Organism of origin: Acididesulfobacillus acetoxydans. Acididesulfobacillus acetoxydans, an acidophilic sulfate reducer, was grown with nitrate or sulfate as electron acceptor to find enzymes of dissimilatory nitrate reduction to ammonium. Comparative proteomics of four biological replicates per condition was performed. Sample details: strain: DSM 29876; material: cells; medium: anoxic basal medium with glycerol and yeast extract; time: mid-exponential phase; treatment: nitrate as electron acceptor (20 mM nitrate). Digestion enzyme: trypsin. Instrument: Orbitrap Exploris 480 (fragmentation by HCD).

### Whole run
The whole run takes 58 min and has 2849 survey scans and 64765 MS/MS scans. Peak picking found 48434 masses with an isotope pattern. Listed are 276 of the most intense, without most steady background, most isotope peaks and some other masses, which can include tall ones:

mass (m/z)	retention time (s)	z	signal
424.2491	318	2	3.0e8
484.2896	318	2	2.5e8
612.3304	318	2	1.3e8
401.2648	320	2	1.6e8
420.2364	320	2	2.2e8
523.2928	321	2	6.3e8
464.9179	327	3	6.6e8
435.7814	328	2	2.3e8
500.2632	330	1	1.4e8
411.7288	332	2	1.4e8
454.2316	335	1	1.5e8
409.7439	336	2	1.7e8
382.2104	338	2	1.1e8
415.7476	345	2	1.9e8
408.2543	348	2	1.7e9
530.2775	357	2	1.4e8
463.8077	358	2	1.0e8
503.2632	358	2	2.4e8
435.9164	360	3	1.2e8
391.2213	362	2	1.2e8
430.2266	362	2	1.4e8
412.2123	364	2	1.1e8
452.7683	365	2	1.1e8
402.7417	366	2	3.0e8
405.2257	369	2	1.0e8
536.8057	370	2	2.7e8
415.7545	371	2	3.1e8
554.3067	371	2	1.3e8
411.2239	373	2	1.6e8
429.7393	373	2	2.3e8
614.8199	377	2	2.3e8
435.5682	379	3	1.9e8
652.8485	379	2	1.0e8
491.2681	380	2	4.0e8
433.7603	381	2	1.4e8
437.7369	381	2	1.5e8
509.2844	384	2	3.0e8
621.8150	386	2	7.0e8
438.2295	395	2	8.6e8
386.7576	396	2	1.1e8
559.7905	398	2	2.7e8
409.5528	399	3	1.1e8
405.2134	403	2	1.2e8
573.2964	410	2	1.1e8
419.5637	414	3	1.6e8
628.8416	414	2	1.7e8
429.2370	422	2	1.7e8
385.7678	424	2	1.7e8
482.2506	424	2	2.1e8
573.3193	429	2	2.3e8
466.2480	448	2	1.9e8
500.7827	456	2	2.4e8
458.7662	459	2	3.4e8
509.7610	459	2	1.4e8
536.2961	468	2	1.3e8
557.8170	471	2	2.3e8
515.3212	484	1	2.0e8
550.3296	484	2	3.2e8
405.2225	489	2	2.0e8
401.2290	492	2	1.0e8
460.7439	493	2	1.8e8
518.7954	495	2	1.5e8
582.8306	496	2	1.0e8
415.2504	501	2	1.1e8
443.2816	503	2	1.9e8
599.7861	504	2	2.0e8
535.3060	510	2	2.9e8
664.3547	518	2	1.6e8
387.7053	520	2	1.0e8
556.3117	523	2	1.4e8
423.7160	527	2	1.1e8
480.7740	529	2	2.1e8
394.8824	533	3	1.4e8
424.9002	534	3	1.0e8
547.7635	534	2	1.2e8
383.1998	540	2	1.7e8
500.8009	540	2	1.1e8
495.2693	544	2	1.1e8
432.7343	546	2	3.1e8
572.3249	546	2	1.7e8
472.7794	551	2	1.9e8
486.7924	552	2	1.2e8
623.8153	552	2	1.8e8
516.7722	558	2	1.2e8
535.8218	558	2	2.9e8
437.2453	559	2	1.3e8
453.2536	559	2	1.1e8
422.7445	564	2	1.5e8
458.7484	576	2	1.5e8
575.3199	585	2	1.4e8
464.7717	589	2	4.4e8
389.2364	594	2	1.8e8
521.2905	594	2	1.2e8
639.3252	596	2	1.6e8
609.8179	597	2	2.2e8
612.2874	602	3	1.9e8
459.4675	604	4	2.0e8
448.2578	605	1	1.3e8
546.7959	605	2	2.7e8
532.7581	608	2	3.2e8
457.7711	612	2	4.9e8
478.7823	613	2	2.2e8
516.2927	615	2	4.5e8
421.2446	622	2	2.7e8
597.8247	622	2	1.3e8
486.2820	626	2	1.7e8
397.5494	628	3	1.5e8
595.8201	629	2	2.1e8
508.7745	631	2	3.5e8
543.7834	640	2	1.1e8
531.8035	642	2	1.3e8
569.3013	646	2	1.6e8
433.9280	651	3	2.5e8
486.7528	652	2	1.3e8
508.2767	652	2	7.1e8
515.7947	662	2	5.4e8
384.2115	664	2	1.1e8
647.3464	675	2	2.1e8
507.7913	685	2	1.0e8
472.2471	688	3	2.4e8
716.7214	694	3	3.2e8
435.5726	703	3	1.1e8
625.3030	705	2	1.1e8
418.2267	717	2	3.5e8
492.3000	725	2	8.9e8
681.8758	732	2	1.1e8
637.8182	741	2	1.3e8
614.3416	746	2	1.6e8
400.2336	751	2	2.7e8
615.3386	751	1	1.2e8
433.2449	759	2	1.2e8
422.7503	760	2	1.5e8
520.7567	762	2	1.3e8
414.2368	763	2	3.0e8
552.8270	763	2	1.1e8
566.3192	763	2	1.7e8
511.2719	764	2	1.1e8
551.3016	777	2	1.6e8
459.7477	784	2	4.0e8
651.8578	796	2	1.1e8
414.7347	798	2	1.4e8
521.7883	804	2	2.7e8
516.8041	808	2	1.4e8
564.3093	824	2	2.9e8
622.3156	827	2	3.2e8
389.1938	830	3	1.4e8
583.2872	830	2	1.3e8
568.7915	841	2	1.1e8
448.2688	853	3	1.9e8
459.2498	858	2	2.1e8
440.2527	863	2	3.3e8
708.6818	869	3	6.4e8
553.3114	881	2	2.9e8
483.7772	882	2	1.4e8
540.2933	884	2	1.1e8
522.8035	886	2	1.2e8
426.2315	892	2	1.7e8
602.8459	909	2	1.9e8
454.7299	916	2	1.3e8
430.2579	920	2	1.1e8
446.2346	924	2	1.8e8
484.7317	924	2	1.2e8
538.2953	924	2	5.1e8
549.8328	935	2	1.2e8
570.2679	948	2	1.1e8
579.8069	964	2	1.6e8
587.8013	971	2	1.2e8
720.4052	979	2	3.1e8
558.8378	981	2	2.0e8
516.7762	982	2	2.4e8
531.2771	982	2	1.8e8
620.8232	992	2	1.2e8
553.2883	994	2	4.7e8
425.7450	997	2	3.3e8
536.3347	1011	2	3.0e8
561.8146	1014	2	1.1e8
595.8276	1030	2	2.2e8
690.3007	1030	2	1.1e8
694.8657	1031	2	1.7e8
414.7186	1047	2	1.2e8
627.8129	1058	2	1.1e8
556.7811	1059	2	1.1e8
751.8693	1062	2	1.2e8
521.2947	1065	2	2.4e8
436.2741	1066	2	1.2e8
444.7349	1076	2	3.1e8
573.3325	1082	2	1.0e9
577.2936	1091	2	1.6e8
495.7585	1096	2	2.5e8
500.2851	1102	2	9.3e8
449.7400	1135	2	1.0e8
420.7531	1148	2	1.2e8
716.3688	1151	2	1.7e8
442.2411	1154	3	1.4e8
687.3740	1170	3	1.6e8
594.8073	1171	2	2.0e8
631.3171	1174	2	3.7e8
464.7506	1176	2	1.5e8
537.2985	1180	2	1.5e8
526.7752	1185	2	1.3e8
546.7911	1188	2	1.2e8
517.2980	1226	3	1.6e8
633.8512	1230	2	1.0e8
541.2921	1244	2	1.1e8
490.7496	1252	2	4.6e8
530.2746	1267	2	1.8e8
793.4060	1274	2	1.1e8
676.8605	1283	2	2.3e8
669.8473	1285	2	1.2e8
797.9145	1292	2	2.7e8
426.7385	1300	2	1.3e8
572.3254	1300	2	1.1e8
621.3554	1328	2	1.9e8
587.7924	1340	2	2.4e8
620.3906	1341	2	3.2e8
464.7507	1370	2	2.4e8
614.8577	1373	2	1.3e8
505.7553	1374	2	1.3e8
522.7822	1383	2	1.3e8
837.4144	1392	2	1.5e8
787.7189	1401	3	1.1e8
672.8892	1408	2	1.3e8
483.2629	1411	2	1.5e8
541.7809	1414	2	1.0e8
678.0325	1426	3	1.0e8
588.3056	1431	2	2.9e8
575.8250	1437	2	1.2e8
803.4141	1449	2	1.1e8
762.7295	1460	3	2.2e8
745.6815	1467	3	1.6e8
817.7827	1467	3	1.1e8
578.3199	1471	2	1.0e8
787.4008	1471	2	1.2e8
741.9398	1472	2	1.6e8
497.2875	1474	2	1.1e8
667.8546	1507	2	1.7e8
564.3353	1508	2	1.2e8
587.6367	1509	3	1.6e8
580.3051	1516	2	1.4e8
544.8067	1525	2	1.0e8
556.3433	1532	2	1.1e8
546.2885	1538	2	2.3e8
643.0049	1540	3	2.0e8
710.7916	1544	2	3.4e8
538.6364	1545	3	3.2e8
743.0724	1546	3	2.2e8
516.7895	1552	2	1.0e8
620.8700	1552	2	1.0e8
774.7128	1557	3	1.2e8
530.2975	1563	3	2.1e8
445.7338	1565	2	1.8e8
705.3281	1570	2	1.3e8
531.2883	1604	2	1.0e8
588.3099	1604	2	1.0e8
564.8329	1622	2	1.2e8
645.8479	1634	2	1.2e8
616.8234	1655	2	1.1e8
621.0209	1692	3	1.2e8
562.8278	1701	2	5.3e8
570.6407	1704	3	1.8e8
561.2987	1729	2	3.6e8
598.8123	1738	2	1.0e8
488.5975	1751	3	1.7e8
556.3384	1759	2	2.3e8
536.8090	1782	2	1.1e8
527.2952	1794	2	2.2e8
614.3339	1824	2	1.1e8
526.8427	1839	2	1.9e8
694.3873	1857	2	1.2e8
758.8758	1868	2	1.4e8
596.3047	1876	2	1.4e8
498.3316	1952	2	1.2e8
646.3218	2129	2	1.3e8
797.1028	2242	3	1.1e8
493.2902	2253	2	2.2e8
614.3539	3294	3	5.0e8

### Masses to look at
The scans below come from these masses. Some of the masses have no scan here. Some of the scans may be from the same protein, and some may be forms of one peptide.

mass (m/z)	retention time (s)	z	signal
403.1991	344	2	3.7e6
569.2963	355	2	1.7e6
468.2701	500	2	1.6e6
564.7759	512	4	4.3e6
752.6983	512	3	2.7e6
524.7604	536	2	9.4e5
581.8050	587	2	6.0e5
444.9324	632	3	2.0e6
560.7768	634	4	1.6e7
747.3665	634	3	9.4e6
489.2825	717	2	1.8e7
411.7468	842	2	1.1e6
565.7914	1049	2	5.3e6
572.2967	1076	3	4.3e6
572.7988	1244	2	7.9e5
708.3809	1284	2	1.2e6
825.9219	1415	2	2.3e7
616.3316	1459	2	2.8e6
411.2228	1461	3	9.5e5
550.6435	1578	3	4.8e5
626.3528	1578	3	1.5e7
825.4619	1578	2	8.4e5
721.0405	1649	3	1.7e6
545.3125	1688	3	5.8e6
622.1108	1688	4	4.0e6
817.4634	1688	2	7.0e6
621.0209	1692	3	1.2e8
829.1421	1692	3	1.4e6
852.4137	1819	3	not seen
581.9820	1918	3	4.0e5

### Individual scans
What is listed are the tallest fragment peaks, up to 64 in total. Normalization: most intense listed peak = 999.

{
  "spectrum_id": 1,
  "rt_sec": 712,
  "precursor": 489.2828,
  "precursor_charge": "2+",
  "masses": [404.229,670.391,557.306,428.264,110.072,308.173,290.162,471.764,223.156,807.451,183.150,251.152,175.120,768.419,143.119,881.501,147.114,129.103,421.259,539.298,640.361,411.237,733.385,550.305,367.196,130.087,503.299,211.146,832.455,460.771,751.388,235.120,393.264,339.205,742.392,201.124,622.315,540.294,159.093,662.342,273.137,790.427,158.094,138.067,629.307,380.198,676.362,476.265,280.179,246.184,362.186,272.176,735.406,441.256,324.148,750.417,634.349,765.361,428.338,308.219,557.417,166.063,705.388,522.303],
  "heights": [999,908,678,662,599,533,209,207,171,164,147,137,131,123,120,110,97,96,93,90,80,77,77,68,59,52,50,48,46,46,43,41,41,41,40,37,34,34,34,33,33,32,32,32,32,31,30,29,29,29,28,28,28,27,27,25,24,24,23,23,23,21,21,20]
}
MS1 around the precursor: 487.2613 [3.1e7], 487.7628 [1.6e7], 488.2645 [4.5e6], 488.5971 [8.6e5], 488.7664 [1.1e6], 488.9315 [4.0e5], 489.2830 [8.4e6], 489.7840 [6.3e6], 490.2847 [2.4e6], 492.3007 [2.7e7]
Proposed peptide: GLHIEPGVR
Match confidence: secure
Marked peaks:
175.12 y1
428.26 y4
557.31 y5
670.39 y6
807.45 y7
404.23 y7^2+
460.77 y8^2+
308.17 b3
421.26 b4
550.31 b5
158.09 y1-NH3
411.24 y4-NH3
539.30 y5-H2O
790.43 y7-NH3
290.16 b3-H2O
143.12 a2
280.18 a3
393.26 a4
522.30 a5
223.16 internal-LH-CO
251.15 internal-LH
362.19 internal-HIE-H2O
380.20 internal-HIE
110.07 immonium H

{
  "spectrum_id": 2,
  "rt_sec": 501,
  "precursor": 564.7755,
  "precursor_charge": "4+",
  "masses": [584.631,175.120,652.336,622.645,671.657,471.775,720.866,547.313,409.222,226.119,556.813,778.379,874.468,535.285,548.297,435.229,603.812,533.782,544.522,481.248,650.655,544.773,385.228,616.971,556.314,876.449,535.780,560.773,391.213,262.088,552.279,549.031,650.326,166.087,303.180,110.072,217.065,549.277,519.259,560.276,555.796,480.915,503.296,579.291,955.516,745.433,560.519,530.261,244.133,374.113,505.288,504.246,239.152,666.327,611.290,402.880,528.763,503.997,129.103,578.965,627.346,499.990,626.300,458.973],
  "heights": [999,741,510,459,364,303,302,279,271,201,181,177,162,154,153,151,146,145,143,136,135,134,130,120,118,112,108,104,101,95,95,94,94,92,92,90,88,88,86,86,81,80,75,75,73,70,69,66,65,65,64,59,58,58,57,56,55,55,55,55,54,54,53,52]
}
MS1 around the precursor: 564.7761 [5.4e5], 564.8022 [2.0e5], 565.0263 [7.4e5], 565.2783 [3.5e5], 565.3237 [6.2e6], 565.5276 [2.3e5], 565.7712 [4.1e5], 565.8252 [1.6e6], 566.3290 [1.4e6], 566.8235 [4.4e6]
Proposed peptide: GSVM[+15.9949]NPVDHPHGGGEGRNPIGR
Match confidence: secure
Marked peaks:
175.12 y1
556.31 y5
385.23 y7^2+
955.52 y9
535.29 y11^2+
603.81 y12^2+
402.88 y12^3+
652.34 y13^2+
435.23 y13^3+
720.87 y14^2+
480.92 y14^3+
778.38 y15^2+
519.26 y15^3+
552.28 y16^3+
876.45 y17^2+
584.63 y17^3+
622.65 y18^3+
671.66 y19^3+
504.00 y19^4+
528.76 y20^4+
244.13 b3
226.12 b3-H2O
560.28 precursor-H2O^4+
560.52 precursor-NH3^4+
262.09 internal-M[+15.9949]N
110.07 immonium H
481.25 y14^3+ isotope
504.25 y19^4+ isotope
560.77 precursor-NH3^4+ isotope

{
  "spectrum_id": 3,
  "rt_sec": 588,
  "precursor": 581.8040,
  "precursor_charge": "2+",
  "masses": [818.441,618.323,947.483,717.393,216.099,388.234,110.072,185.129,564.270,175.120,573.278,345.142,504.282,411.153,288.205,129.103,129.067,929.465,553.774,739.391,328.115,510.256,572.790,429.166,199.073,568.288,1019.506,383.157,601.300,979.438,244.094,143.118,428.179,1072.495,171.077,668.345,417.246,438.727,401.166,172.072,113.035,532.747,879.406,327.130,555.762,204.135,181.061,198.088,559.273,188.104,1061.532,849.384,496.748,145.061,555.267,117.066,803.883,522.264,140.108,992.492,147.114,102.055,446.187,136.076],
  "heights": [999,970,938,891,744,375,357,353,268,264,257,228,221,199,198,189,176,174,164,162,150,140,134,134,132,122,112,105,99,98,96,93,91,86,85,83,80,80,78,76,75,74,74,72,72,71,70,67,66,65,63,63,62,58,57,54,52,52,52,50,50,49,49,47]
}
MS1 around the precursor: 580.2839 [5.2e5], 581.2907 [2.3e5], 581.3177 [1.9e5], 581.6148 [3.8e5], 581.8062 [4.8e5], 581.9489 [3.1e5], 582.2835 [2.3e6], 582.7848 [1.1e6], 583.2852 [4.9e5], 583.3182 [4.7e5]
Proposed peptide: GLLDSKADESK
Match confidence: probable
Marked peaks:
147.11 y1
879.41 y8
992.49 y9
496.75 y9^2+
929.47 b9
129.10 y1-H2O
143.12 a2
572.79 precursor-H2O^2+
573.28 precursor-NH3^2+
102.06 immonium E
Probable second peptide in the scan: TNETVNSELR/2 at m/z 581.79, with y1 175.12, b2 216.10, y2 288.21, b3 345.14, y3 417.25, b4 446.19, y4 504.28, y5 618.32, y6 717.39, y7 818.44, y8 947.48, y9 1061.53

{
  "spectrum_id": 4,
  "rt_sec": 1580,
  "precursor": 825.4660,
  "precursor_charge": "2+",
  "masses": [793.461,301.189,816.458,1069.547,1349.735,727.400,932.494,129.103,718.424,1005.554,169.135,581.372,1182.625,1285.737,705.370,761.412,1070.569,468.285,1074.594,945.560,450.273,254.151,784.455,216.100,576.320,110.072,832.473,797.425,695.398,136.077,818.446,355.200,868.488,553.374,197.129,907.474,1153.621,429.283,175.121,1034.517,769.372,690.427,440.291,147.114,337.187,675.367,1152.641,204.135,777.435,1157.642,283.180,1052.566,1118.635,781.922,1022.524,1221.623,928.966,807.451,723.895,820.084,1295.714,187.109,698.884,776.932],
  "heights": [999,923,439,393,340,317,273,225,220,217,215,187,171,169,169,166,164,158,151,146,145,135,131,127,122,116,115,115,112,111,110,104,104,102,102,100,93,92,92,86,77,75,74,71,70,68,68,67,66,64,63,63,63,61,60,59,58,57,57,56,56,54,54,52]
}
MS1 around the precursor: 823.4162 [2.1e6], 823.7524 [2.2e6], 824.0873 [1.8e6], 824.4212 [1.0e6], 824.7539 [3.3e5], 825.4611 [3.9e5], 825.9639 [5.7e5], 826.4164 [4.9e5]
Proposed peptide: PVGTLLHNIEM[+15.9949]KPGK
Match confidence: secure
Marked peaks:
147.11 y1
204.14 y2
301.19 y3
429.28 y4
576.32 y5
705.37 y6
818.45 y7
932.49 y8
1069.55 y9
1182.63 y10
1295.71 y11
698.88 y12^2+
727.40 y13^2+
776.93 y14^2+
197.13 b2
254.15 b3
355.20 b4
468.29 b5
581.37 b6
718.42 b7
832.47 b8
945.56 b9
1074.59 b10
1221.62 b11
1349.74 b12
675.37 b12^2+
723.90 b13^2+
129.10 y1-H2O
187.11 y2-NH3
283.18 y3-H2O
868.49 y8-CH4SO
1005.55 y9-CH4SO
1118.64 y10-CH4SO
695.40 y13-CH4SO^2+
337.19 b4-H2O
450.27 b5-H2O
1157.64 b11-CH4SO
1285.74 b12-CH4SO
169.14 a2
440.29 a5
553.37 a6
793.46 precursor-CH4SO^2+
816.46 precursor-H2O^2+
110.07 immonium H
777.44 y14^2+ isotope

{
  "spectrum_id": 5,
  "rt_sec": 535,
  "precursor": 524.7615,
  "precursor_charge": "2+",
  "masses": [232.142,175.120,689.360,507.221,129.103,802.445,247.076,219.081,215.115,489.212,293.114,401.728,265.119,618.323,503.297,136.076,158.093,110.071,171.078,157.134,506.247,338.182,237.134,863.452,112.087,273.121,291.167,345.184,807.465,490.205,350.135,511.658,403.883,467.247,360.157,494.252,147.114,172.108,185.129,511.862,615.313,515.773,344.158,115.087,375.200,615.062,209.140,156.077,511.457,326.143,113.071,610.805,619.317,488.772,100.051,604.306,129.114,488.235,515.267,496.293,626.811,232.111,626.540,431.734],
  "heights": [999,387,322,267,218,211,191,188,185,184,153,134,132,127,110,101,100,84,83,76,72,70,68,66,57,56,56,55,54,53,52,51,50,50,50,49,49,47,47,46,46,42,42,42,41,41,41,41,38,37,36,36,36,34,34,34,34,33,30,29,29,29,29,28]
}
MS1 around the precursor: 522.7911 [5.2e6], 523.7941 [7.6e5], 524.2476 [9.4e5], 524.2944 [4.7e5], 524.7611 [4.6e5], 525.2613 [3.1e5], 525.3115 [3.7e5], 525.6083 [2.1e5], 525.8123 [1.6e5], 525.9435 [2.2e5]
Proposed peptide: DMLADKAER
Match confidence: secure
Marked peaks:
175.12 y1
375.20 y3
503.30 y4
618.32 y5
689.36 y6
345.18 y6^2+
802.45 y7
401.73 y7^2+
467.25 y8^2+
247.08 b2
360.16 b3
158.09 y1-NH3
219.08 a2
112.09 immonium R-NH3
129.11 immonium R

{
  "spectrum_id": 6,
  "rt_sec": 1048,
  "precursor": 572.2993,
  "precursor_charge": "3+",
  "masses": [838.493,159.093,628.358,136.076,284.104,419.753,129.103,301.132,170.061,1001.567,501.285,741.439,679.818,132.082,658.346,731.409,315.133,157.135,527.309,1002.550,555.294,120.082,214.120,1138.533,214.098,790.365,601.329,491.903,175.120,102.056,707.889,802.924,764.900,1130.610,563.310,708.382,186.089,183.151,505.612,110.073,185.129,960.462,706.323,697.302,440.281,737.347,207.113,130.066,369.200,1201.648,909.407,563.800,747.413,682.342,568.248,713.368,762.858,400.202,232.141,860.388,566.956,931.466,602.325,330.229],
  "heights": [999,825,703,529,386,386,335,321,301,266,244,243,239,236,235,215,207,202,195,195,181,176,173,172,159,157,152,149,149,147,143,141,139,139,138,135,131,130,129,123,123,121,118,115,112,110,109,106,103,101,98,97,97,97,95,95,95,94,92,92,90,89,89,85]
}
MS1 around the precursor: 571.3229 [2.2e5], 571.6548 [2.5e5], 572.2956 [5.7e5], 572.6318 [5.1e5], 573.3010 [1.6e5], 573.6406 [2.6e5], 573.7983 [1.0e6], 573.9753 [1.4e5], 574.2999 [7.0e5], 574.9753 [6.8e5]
Proposed peptide: WNVNAEYPITSHRK
Match confidence: secure
Marked peaks:
440.28 y3
527.31 y4
628.36 y5
741.44 y6
838.49 y7
419.75 y7^2+
1001.57 y8
501.29 y8^2+
1130.61 y9
1201.65 y10
601.33 y10^2+
658.35 y11^2+
707.89 y12^2+
764.90 y13^2+
301.13 b2
400.20 b3
129.10 y1-H2O
284.10 b2-NH3
568.25 b5-NH3
697.30 b6-NH3
186.09 internal-NA
214.12 internal-NV
315.13 internal-NAE
102.06 immonium E
110.07 immonium H
136.08 immonium Y
159.09 immonium W

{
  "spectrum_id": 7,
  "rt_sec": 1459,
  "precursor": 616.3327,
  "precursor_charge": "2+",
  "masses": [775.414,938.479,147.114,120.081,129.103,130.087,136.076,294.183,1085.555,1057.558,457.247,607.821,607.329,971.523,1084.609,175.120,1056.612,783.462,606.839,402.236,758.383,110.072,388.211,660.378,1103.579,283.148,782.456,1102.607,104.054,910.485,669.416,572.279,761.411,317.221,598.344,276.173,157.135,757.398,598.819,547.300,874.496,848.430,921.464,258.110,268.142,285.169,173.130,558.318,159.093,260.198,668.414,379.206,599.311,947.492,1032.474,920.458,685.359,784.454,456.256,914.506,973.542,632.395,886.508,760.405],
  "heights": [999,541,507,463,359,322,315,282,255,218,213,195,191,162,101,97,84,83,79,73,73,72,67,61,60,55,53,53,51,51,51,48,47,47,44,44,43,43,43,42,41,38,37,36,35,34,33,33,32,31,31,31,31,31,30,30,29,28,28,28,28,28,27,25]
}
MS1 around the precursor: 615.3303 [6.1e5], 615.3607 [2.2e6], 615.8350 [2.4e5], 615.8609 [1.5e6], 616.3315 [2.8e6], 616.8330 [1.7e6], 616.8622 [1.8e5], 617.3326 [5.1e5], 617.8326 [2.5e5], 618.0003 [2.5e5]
Proposed peptide: QRVYLDYFK
Match confidence: secure
Marked peaks:
147.11 y1
294.18 y2
457.25 y3
572.28 y4
685.36 y5
848.43 y6
947.49 y7
285.17 b2
547.30 b4
775.41 b6
388.21 b6^2+
938.48 b7
1085.56 b8
129.10 y1-H2O
130.09 y1-NH3
276.17 y2-H2O
268.14 b2-NH3
757.40 b6-H2O
758.38 b6-NH3
379.21 b6-H2O^2+
910.49 a7
1057.56 a8
607.33 precursor-H2O^2+
607.82 precursor-NH3^2+
120.08 immonium F
136.08 immonium Y
Probable second peptide in the scan: AIRDIVNMGLK/2 at m/z 615.36, with y2 260.20, y3 317.22, b4 456.26, b6 668.41, b7 782.46

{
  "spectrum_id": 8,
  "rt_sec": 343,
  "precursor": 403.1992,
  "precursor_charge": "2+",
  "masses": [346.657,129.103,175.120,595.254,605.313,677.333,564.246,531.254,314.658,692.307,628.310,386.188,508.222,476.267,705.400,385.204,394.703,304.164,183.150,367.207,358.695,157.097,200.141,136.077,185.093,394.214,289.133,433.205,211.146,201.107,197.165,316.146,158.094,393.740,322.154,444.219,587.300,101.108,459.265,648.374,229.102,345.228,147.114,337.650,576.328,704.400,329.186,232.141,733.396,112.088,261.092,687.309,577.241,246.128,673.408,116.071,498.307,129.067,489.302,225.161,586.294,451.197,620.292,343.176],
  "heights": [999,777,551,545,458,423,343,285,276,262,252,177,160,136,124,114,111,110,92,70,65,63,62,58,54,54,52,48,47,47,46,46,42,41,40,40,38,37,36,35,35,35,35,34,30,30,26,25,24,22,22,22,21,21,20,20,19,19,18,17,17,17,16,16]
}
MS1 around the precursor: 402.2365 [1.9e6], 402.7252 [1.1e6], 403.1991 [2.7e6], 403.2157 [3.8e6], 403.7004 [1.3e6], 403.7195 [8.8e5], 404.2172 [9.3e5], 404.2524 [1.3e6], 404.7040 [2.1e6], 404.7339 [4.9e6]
Proposed peptide: LPSGEM[+15.9949]R
Match confidence: secure
Marked peaks:
175.12 y1
322.15 y2
451.20 y3
508.22 y4
595.25 y5
692.31 y6
346.66 y6^2+
211.15 b2
158.09 y1-NH3
531.25 y5-CH4SO
577.24 y5-H2O
628.31 y6-CH4SO
314.66 y6-CH4SO^2+
337.65 y6-H2O^2+
183.15 a2
112.09 immonium R-NH3

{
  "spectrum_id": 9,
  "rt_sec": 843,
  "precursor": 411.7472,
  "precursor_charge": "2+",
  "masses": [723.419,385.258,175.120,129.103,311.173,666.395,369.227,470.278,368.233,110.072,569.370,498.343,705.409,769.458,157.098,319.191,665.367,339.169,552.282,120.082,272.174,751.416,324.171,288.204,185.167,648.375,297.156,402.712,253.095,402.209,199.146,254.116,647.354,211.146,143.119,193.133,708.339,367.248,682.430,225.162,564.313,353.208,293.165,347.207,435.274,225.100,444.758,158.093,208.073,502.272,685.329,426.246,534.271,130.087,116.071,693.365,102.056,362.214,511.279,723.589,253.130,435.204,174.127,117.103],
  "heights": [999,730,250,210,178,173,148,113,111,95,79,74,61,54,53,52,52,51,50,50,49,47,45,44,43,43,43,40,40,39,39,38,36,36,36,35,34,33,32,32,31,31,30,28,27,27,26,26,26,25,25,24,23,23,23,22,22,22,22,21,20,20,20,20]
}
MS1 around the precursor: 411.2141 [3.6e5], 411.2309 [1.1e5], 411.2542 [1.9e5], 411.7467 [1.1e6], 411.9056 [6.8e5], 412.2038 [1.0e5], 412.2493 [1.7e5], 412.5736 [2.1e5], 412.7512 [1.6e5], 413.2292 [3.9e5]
Proposed peptide: VGN[-17.0265]ALPLR
Match confidence: favoured
Marked peaks:
175.12 y1
288.20 y2
385.26 y3
498.34 y4
666.40 y6
723.42 y7
362.21 y7^2+
157.10 b2
254.12 b3
648.38 b7
158.09 y1-NH3
367.25 y3-H2O
368.23 y3-NH3
129.10 a2
211.15 internal-LP
339.17 internal-GN[-17.0265]AL

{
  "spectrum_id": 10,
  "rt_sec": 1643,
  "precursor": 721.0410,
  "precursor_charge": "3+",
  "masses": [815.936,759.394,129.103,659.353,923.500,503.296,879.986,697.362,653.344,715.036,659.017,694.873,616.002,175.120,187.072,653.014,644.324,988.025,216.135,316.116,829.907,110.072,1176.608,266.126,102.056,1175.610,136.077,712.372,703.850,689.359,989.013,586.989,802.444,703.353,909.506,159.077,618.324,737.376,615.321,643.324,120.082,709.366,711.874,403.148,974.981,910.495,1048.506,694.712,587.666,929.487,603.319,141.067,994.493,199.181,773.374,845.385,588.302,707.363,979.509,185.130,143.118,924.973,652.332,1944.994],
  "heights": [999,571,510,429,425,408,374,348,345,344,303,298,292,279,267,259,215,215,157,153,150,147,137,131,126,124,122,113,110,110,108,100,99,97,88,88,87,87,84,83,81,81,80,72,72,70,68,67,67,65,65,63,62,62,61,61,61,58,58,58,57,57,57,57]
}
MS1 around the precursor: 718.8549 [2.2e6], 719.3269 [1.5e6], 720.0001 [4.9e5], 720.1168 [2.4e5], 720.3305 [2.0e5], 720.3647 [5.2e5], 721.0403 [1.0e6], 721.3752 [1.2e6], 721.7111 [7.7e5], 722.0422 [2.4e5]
Against scan 5, the neutral mass is about 1112.59 Da heavier. The peaks in common include scan 5's y1, y4, y5, y6 and y7.
Proposed peptide: ADESKLEAIRDMLADKAER
Match confidence: secure
Marked peaks:
175.12 y1
503.30 y4
618.32 y5
689.36 y6
802.44 y7
1048.51 y9
659.35 y11^2+
694.87 y12^2+
759.39 y13^2+
815.94 y14^2+
879.99 y15^2+
923.50 y16^2+
616.00 y16^3+
988.03 y17^2+
659.02 y17^3+
697.36 y18^3+
187.07 b2
316.12 b3
403.15 b4
266.13 b5^2+
644.32 b6
773.37 b7
829.91 b15^2+
929.49 b17^2+
979.51 y17-NH3^2+
159.08 a2
715.04 precursor-H2O^3+
185.13 internal-AI
216.14 internal-SK
102.06 immonium E

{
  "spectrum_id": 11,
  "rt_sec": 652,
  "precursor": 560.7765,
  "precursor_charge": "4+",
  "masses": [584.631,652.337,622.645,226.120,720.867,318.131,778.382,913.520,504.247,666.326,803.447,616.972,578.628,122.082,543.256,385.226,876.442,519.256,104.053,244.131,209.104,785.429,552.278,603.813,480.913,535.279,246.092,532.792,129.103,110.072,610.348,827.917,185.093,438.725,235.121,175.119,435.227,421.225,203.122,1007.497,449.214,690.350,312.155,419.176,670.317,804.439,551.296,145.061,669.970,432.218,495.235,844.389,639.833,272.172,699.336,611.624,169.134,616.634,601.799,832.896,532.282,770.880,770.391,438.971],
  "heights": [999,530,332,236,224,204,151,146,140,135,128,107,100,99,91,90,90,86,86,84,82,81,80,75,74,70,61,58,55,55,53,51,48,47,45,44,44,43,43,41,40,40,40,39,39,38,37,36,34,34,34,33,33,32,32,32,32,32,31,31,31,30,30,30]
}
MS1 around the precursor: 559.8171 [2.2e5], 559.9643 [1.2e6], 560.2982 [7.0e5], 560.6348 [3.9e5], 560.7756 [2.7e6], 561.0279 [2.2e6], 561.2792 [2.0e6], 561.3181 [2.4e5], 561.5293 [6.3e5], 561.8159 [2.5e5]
Compared with scan 2, this peptide measures about 16.00 Da lighter. Recurring here: that scan's y14^2+, y14^3+, y15^2+, y15^3+, y16^3+, y17^2+, y17^3+ and y18^3+. Moved by the same mass, divided by the ion's charge: that scan's y19^3+ to 666.33.
Proposed peptide: GSVMNPVDHPHGGGEGRNPIGR
Match confidence: secure
Marked peaks:
175.12 y1
385.23 y7^2+
535.28 y11^2+
603.81 y12^2+
652.34 y13^2+
435.23 y13^3+
720.87 y14^2+
480.91 y14^3+
778.38 y15^2+
519.26 y15^3+
827.92 y16^2+
552.28 y16^3+
876.44 y17^2+
584.63 y17^3+
622.65 y18^3+
666.33 y19^3+
145.06 b2
244.13 b3
670.32 b20^3+
226.12 b3-H2O
235.12 internal-HP
246.09 internal-MN
312.16 internal-PVD
449.21 internal-PVDH
104.05 immonium M
110.07 immonium H

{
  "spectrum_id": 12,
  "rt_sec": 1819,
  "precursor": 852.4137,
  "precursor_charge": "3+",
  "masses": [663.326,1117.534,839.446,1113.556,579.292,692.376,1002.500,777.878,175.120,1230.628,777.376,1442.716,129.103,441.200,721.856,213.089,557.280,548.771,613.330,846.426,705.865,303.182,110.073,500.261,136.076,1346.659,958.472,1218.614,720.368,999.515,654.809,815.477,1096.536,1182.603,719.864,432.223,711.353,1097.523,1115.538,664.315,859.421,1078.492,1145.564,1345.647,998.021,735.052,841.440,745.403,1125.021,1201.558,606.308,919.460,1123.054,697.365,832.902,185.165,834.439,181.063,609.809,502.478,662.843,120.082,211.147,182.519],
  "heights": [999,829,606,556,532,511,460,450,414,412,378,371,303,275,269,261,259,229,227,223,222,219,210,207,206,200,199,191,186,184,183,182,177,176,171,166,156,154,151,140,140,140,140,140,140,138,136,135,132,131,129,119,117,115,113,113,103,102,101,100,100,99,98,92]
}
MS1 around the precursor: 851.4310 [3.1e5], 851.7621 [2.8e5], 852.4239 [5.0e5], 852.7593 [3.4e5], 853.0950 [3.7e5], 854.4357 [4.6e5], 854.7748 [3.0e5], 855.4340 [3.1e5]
Proposed peptide: LVREDKEENPDIDYFLFEQR
Match confidence: probable
Marked peaks:
175.12 y1
303.18 y2
432.22 y3
579.29 y4
692.38 y5
839.45 y6
1002.50 y7
1117.53 y8
1230.63 y9
1345.65 y10
1442.72 y11
721.86 y11^2+
613.33 b5
999.52 b8
500.26 b8^2+
1113.56 b9
557.28 b9^2+
663.33 b11^2+
719.86 b12^2+
777.38 b13^2+
664.32 y10-H2O^2+
1096.54 b9-NH3
548.77 b9-NH3^2+
654.81 b11-NH3^2+
711.35 b12-NH3^2+
185.17 a2
846.43 precursor-H2O^3+
213.09 internal-PD
441.20 internal-PDID
120.08 immonium F
136.08 immonium Y
720.37 b12^2+ isotope
777.88 b13^2+ isotope
1346.66 y10 isotope

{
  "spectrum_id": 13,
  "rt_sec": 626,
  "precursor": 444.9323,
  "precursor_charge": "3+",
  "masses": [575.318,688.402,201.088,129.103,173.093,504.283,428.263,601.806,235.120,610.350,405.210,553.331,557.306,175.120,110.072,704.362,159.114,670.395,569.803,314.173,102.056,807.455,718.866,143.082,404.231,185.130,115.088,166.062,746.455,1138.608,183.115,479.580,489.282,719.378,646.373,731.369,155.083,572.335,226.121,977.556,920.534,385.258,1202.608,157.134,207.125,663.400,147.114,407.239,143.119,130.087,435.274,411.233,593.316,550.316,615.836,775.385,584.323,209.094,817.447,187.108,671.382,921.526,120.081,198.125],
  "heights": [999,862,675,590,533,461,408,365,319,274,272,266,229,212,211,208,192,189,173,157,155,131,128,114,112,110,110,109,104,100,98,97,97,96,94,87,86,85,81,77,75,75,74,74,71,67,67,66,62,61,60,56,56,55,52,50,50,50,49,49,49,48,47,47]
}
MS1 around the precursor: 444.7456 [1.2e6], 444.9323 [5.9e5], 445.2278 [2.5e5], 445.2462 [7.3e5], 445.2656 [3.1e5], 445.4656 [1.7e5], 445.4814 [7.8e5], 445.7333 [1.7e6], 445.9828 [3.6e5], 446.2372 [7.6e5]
Relative to scan 1, the neutral mass is about 355.22 Da heavier. The peaks in common include that scan's y1, y4, y5, y6, y7 and y7^2+. Shifted by that mass: that scan's b3 to 663.40 (b6 here).
Proposed peptide: INKGLHIEPGVR
Match confidence: secure
Marked peaks:
175.12 y1
428.26 y4
557.31 y5
670.40 y6
807.46 y7
404.23 y7^2+
920.53 y8
977.56 y9
489.28 y9^2+
553.33 y10^2+
610.35 y11^2+
407.24 y11^3+
663.40 b6
411.23 y4-NH3
198.13 b4-H2O^2+
646.37 b6-NH3
102.06 immonium E
110.07 immonium H

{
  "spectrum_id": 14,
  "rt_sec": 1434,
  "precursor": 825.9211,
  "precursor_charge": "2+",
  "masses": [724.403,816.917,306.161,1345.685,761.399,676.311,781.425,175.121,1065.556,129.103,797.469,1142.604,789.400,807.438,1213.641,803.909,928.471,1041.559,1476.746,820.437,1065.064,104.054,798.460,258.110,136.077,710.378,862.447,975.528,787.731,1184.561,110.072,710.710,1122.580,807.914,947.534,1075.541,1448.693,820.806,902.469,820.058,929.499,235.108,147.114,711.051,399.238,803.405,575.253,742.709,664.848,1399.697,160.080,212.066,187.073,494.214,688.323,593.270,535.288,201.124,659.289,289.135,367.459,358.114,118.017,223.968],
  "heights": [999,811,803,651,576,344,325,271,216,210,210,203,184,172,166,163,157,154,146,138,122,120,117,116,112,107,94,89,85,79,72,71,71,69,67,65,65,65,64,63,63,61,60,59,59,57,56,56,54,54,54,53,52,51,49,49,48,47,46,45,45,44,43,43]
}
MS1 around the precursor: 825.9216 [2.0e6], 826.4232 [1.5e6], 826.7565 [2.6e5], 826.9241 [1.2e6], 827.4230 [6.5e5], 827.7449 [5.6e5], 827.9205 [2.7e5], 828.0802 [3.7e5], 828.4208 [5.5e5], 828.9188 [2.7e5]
Proposed peptide: EGAYATLRLPSGEMR
Match confidence: secure
Marked peaks:
175.12 y1
306.16 y2
676.31 y6
789.40 y7
761.40 y14^2+
187.07 b2
258.11 b3
862.45 b8
975.53 b9
1345.69 b13
289.14 y2-NH3
659.29 y6-NH3
928.47 y8-NH3
1041.56 y9-NH3
1213.64 y11-NH3
575.25 b6-H2O
1142.60 b11-NH3
947.53 a9
816.92 precursor-H2O^2+
235.11 internal-AY
104.05 immonium M
136.08 immonium Y

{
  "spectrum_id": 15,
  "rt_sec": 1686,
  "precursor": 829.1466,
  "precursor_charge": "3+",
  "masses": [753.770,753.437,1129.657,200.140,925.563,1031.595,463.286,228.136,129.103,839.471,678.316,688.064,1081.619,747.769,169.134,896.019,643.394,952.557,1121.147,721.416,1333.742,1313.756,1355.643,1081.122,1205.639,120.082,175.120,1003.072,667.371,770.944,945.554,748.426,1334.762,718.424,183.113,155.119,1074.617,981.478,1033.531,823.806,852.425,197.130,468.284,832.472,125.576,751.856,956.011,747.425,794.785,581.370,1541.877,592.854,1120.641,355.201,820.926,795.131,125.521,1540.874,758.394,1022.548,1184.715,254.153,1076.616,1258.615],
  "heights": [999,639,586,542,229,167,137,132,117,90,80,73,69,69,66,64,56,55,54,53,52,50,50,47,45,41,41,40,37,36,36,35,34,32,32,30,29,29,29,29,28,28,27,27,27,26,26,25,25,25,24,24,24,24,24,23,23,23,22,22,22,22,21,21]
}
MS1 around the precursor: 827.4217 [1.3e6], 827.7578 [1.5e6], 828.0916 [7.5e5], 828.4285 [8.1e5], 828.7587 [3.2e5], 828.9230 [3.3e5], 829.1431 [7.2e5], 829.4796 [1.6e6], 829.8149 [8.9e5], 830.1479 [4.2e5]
Proposed peptide: NIPVGTLLHNIEMKPGKGAQLVR
Match confidence: secure
Marked peaks:
175.12 y1
643.39 y6
925.56 y9
463.29 y9^2+
1184.72 y11
592.85 y11^2+
1313.76 y12
1540.87 y14
770.94 y14^2+
839.47 y15^2+
896.02 y16^2+
952.56 y17^2+
1003.07 y18^2+
1031.60 y19^2+
1081.12 y20^2+
1129.66 y21^2+
753.44 y21^3+
228.14 b2
945.55 b9
1120.64 y21-H2O^2+
1121.15 y21-NH3^2+
200.14 a2
169.13 internal-PV-CO
197.13 internal-PV
254.15 internal-PVG
355.20 internal-PVGT
468.28 internal-PVGTL
581.37 internal-PVGTLL
753.77 y21^3+ isotope
1081.62 y20^2+ isotope
1541.88 y14 isotope

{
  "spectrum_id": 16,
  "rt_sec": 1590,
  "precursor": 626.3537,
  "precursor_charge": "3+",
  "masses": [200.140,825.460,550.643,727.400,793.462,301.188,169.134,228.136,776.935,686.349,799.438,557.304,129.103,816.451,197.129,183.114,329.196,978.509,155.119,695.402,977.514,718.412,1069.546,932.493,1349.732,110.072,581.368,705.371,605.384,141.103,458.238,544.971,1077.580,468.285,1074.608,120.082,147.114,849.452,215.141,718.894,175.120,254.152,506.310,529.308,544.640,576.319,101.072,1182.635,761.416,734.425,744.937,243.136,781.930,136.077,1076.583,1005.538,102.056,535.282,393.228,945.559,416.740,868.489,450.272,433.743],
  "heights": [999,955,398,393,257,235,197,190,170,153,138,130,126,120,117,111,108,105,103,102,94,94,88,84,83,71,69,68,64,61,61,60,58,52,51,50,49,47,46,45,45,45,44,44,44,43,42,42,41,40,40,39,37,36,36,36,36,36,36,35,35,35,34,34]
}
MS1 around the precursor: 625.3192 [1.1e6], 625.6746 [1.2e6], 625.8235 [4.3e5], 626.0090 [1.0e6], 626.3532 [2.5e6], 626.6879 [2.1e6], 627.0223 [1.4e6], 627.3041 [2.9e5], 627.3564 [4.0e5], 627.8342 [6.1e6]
Against scan 4, the neutral mass is about 227.12 Da heavier. The two peak together, so the shorter may have broken off the longer in the ion source. Recurring here: scan 4's y3, y5, y6, y8, y9, y10, y13^2+ and y14^2+. Shifted by that mass: scan 4's b7 to 945.56 (b9 here).
Proposed peptide: NIPVGTLLHNIEM[+15.9949]KPGK
Match confidence: secure
Marked peaks:
147.11 y1
301.19 y3
576.32 y5
705.37 y6
932.49 y8
1069.55 y9
535.28 y9^2+
1182.64 y10
727.40 y13^2+
776.94 y14^2+
825.46 y15^2+
550.64 y15^3+
228.14 b2
945.56 b9
129.10 y1-H2O
868.49 y8-CH4SO
458.24 y8-NH3^2+
695.40 y13-CH4SO^2+
718.89 y13-NH3^2+
744.94 y14-CH4SO^2+
793.46 y15-CH4SO^2+
816.45 y15-H2O^2+
200.14 a2
169.13 internal-PV-CO
197.13 internal-PV
215.14 internal-TL
243.14 internal-IE
254.15 internal-PVG
468.29 internal-PVGTL
581.37 internal-PVGTLL
102.06 immonium E
110.07 immonium H
Probable second peptide in the scan: AIHALVEDQVLEVEPGR/3 at m/z 625.67, with y1 175.12, y3 329.20, b4 393.23, b5 506.31, y5 557.30, b6 605.38, y6 686.35, b7 734.43, y7 799.44, b8 849.45, b9 977.51, b10 1076.58

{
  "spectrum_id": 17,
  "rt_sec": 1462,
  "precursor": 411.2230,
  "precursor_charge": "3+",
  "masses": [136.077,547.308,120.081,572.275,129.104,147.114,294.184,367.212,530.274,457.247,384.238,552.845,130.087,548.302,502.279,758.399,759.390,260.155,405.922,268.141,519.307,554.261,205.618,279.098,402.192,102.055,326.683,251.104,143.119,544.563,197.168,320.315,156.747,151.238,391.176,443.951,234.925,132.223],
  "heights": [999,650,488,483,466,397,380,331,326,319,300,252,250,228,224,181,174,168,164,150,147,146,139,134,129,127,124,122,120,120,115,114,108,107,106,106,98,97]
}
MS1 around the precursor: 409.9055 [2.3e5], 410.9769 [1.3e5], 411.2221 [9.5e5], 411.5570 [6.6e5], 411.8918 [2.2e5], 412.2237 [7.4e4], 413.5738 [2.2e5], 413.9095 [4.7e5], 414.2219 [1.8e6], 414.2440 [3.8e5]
The same neutral mass as scan 7, at another charge and at about the same time. Shared peaks include that scan's b4, y1, y2, y3 and y4.
Proposed peptide: QRVYLDYFK
Match confidence: secure
Marked peaks:
147.11 y1
294.18 y2
457.25 y3
572.28 y4
384.24 b3
547.31 b4
129.10 y1-H2O
130.09 y1-NH3
554.26 y4-H2O
268.14 b2-NH3
367.21 b3-NH3
530.27 b4-NH3
519.31 a4
251.10 internal-DY-CO
279.10 internal-DY
120.08 immonium F
136.08 immonium Y

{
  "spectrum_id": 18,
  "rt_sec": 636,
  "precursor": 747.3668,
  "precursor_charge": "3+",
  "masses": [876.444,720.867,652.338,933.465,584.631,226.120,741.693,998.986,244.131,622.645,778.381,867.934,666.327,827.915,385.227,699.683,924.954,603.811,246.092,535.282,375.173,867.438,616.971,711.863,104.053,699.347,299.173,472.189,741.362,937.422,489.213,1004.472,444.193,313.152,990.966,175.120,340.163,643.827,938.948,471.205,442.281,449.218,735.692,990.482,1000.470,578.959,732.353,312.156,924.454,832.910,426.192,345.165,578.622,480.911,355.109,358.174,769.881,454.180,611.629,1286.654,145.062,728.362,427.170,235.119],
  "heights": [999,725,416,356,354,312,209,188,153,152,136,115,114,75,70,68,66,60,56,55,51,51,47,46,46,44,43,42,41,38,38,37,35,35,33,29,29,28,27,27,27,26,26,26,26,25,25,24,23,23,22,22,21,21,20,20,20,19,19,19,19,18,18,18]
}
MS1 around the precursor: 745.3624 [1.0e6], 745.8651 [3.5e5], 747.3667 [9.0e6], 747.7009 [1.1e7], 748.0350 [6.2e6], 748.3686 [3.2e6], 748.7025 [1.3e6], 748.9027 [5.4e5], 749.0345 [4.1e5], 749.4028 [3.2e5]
Same neutral mass as scan 11, at another charge and at about the same time. The peaks in common include scan 11's y11^2+, y12^2+, y13^2+, y14^2+, y15^2+, y16^2+, y17^2+ and y19^3+.
Proposed peptide: GSVMNPVDHPHGGGEGRNPIGR
Match confidence: secure
Marked peaks:
175.12 y1
442.28 y4
385.23 y7^2+
535.28 y11^2+
603.81 y12^2+
652.34 y13^2+
720.87 y14^2+
778.38 y15^2+
827.92 y16^2+
876.44 y17^2+
933.47 y18^2+
998.99 y19^2+
666.33 y19^3+
699.35 y20^3+
728.36 y21^3+
145.06 b2
244.13 b3
375.17 b4
489.21 b5
937.42 b9
643.83 y13-NH3^2+
711.86 y14-H2O^2+
867.44 y17-H2O^2+
867.93 y17-NH3^2+
924.45 y18-H2O^2+
924.95 y18-NH3^2+
226.12 b3-H2O
471.21 b5-H2O
472.19 b5-NH3
741.36 precursor-H2O^3+
741.69 precursor-NH3^3+
235.12 internal-HP
246.09 internal-MN
312.16 internal-PVD
449.22 internal-PVDH
104.05 immonium M
699.68 y20^3+ isotope

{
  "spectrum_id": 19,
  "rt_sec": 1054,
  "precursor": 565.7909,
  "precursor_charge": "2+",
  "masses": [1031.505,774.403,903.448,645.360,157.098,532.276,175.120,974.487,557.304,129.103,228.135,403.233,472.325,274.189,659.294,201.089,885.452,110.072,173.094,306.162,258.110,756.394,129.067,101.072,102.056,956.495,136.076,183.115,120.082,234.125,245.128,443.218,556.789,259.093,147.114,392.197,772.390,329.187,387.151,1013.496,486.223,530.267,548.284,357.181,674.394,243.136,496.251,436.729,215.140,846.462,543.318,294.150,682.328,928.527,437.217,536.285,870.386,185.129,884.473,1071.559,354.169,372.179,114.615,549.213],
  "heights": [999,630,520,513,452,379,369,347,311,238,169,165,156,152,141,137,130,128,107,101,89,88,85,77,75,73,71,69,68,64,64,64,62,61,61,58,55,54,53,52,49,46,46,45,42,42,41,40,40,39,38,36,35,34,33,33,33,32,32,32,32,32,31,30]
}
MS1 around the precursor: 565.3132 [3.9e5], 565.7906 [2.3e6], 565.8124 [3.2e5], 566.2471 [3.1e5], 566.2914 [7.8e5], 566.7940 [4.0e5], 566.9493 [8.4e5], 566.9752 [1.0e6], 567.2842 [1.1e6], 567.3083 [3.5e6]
Proposed peptide: VGAEELEEVR
Match confidence: secure
Marked peaks:
175.12 y1
274.19 y2
403.23 y3
532.28 y4
645.36 y5
774.40 y6
903.45 y7
974.49 y8
1031.51 y9
157.10 b2
228.14 b3
357.18 b4
486.22 b5
756.39 y6-H2O
443.22 y7-H2O^2+
1013.50 y9-H2O
129.10 a2
329.19 a4
556.79 precursor-H2O^2+
101.07 internal-GA-CO
129.07 internal-GA
173.09 internal-AE-CO
201.09 internal-AE
215.14 internal-EL-CO
243.14 internal-EL
258.11 internal-GAE
259.09 internal-EE
354.17 internal-EEL-H2O
372.18 internal-EEL
387.15 internal-GAEE
102.06 immonium E

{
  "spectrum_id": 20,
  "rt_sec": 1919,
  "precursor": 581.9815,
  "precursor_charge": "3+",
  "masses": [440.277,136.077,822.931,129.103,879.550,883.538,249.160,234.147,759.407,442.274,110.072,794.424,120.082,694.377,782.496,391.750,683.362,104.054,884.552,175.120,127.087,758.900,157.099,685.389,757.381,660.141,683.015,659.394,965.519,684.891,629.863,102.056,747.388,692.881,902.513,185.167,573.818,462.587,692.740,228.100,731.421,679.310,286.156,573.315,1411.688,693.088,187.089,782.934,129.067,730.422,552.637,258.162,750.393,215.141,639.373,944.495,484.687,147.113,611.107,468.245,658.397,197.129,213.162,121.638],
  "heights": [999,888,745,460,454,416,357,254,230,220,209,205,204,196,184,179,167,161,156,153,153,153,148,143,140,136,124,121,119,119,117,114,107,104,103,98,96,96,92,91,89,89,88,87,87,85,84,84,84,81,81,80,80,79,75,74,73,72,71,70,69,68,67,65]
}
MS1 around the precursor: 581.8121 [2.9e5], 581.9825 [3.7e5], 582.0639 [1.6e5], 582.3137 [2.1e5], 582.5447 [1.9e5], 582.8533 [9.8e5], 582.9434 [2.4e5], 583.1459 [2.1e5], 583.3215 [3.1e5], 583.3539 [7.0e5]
Proposed peptide: VGAEELEEVRGLLDSK
Match confidence: secure
Marked peaks:
147.11 y1
234.15 y2
573.32 y10^2+
629.86 y11^2+
694.38 y12^2+
758.90 y13^2+
794.42 y14^2+
822.93 y15^2+
157.10 b2
750.39 y13-NH3^2+
747.39 b14-NH3^2+
129.10 a2
102.06 immonium E
573.82 y10^2+ isotope
759.41 y13^2+ isotope

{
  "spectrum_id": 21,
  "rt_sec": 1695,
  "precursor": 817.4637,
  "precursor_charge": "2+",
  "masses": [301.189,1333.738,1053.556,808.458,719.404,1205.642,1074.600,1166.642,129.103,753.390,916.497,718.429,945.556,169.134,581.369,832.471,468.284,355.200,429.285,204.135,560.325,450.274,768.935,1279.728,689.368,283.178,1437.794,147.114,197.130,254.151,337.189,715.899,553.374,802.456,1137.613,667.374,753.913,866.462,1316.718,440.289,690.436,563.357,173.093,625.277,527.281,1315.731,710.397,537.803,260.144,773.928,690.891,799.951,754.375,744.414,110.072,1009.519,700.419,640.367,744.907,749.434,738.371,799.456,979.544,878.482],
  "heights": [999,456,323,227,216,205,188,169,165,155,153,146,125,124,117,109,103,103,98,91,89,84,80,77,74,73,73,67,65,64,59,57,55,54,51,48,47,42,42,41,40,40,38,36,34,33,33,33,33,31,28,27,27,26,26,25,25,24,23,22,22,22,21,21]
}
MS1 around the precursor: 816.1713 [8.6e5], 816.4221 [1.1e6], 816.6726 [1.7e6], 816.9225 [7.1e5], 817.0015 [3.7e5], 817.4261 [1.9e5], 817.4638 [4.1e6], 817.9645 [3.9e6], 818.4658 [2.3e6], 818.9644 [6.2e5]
Against scan 4, this peptide measures about 16.00 Da lighter. The peaks in common include that scan's b7, b8, b9, b10, y1, y2, y3 and y4. Moved by the same mass, divided by the ion's charge: that scan's b11 to 1205.64, b12 to 1333.74, b12^2+ to 667.37, b13^2+ to 715.90, y5 to 560.33.
Proposed peptide: PVGTLLHNIEMKPGK
Match confidence: secure
Marked peaks:
147.11 y1
204.14 y2
301.19 y3
429.29 y4
560.33 y5
689.37 y6
802.46 y7
916.50 y8
1053.56 y9
527.28 y9^2+
1166.64 y10
1279.73 y11
640.37 y11^2+
690.89 y12^2+
1437.79 y13
719.40 y13^2+
768.94 y14^2+
197.13 b2
254.15 b3
355.20 b4
468.28 b5
581.37 b6
718.43 b7
832.47 b8
945.56 b9
1074.60 b10
537.80 b10^2+
1205.64 b11
1333.74 b12
667.37 b12^2+
715.90 b13^2+
744.41 b14^2+
129.10 y1-H2O
283.18 y3-H2O
710.40 y13-H2O^2+
337.19 b4-H2O
450.27 b5-H2O
563.36 b6-H2O
700.42 b7-H2O
1315.73 b12-H2O
1316.72 b12-NH3
169.13 a2
440.29 a5
553.37 a6
690.44 a7
808.46 precursor-H2O^2+
260.14 internal-MK
110.07 immonium H

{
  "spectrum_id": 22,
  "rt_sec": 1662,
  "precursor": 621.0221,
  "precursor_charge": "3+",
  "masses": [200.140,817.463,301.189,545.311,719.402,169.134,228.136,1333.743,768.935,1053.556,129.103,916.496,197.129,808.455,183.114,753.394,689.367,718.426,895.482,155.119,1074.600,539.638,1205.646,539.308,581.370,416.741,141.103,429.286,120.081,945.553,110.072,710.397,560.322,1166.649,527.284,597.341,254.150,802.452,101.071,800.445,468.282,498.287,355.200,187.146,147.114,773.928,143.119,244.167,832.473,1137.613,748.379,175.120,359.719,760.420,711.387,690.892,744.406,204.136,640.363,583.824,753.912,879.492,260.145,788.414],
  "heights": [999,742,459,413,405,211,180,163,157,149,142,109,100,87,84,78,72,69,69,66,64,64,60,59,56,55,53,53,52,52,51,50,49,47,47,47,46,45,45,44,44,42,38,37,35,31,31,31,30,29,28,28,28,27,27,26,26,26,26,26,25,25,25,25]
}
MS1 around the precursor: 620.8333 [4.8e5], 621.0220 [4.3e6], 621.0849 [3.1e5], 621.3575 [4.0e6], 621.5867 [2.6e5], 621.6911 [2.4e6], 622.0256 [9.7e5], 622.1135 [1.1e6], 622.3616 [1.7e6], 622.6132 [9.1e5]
Compared with scan 16, the neutral mass is about 15.99 Da lighter. Recurring here: scan 16's b2, b9, y1 and y3. Moved by the same mass, divided by the ion's charge: that scan's y5 to 560.32, y6 to 689.37, y8 to 916.50, y9 to 1053.56, y9^2+ to 527.28.
Proposed peptide: NIPVGTLLHNIEMKPGK
Match confidence: secure
Marked peaks:
147.11 y1
204.14 y2
301.19 y3
429.29 y4
560.32 y5
689.37 y6
802.45 y7
916.50 y8
1053.56 y9
527.28 y9^2+
1166.65 y10
583.82 y10^2+
640.36 y11^2+
690.89 y12^2+
719.40 y13^2+
768.94 y14^2+
817.46 y15^2+
545.31 y15^3+
228.14 b2
945.55 b9
129.10 y1-H2O
710.40 y13-H2O^2+
760.42 y14-NH3^2+
808.46 y15-H2O^2+
200.14 a2
169.13 internal-PV-CO
197.13 internal-PV
254.15 internal-PVG
260.15 internal-MK
355.20 internal-PVGT
468.28 internal-PVGTL
581.37 internal-PVGTLL
110.07 immonium H

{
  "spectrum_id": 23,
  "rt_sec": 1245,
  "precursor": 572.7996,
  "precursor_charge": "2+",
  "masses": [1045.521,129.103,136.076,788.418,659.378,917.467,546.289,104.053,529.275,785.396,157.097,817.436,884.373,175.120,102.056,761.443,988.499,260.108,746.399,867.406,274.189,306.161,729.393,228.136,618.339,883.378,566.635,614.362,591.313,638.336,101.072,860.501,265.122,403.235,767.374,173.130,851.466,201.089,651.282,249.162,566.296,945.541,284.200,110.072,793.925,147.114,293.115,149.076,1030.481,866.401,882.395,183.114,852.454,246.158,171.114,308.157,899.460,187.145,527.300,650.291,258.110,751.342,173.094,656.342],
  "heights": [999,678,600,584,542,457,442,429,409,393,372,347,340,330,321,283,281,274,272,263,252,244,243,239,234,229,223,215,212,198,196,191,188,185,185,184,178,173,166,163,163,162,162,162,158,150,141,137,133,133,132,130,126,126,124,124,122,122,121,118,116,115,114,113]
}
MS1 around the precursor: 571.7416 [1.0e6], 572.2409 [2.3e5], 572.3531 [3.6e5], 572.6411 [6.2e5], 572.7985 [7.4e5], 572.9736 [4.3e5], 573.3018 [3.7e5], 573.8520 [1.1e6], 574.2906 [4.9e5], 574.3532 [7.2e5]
Relative to scan 19, this peptide measures about 14.02 Da heavier. Shared peaks include scan 19's b2, b3, y1, y2 and y3. Shifted by that mass: scan 19's y4 to 546.29, y5 to 659.38, y6 to 788.42, y7 to 917.47, y8 to 988.50.
Proposed peptide: VGAEELE[+14.0157]EVR
Match confidence: favoured
Could also be: VGAEELEE[+14.0157]VR - outside chance
The peaks do not settle the modification site.
Marked peaks (best match):
175.12 y1
274.19 y2
403.24 y3
546.29 y4
659.38 y5
788.42 y6
917.47 y7
988.50 y8
1045.52 y9
157.10 b2
228.14 b3
899.46 y7-H2O
129.10 a2
258.11 internal-GAE
102.06 immonium E

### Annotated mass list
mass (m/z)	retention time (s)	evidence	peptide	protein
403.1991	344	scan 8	LPSGEM[+15.9949]R	rplB
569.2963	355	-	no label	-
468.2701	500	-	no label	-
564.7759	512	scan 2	GSVM[+15.9949]NPVDHPHGGGEGRNPIGR	rplB
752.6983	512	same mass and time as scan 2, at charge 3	GSVM[+15.9949]NPVDHPHGGGEGRNPIGR	rplB
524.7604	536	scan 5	DMLADKAER	Methionine biosynthesis MetW (A0A8S0WVG6)
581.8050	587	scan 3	GLLDSKADESK	Methionine biosynthesis MetW (A0A8S0WVG6)
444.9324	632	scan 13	INKGLHIEPGVR	Methionine biosynthesis MetW (A0A8S0WVG6)
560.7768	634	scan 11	GSVMNPVDHPHGGGEGRNPIGR	rplB
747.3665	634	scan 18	GSVMNPVDHPHGGGEGRNPIGR	rplB
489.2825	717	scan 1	GLHIEPGVR	Methionine biosynthesis MetW (A0A8S0WVG6)
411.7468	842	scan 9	VGN[-17.0265]ALPLR (uncertain)	rplB, if the peptide is right
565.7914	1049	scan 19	VGAEELEEVR	Methionine biosynthesis MetW (A0A8S0WVG6)
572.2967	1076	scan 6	WNVNAEYPITSHRK	Methionine biosynthesis MetW (A0A8S0WVG6)
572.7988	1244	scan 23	VGAEELE[+14.0157]EVR (site uncertain)	Methionine biosynthesis MetW (A0A8S0WVG6)
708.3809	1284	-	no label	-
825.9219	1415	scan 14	EGAYATLRLPSGEMR	rplB
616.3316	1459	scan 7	QRVYLDYFK	Methionine biosynthesis MetW (A0A8S0WVG6)
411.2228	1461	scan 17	QRVYLDYFK	Methionine biosynthesis MetW (A0A8S0WVG6)
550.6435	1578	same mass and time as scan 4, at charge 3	PVGTLLHNIEM[+15.9949]KPGK	rplB
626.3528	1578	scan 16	NIPVGTLLHNIEM[+15.9949]KPGK	rplB
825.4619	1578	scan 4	PVGTLLHNIEM[+15.9949]KPGK	rplB
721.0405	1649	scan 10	ADESKLEAIRDMLADKAER	Methionine biosynthesis MetW (A0A8S0WVG6)
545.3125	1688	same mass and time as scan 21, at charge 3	PVGTLLHNIEMKPGK	rplB
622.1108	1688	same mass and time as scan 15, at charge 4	NIPVGTLLHNIEMKPGKGAQLVR	rplB
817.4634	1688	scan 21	PVGTLLHNIEMKPGK	rplB
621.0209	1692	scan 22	NIPVGTLLHNIEMKPGK	rplB
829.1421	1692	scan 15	NIPVGTLLHNIEMKPGKGAQLVR	rplB
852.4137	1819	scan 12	LVREDKEENPDIDYFLFEQR	Methionine biosynthesis MetW (A0A8S0WVG6)
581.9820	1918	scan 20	VGAEELEEVRGLLDSK	Methionine biosynthesis MetW (A0A8S0WVG6)

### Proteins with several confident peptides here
- Scans 1, 3, 5, 6, 7, 10, 12, 13, 17, 19, 20 and 23: 10 peptides of Methionine biosynthesis MetW (DEACI_0197, A0A8S0WVG6). These scans cover residues 60-73, 184-218, 265-276, 281-300 and 312-320 of its 518 residues.
- Scans 2, 4, 8, 11, 14, 15, 16, 18, 21 and 22: 6 peptides of Large ribosomal subunit protein uL2 (rplB, A0A8S0WLR4). These scans cover residues 134-156, 168-182 and 222-243 of its 275 residues. Scan 9 may belong here too.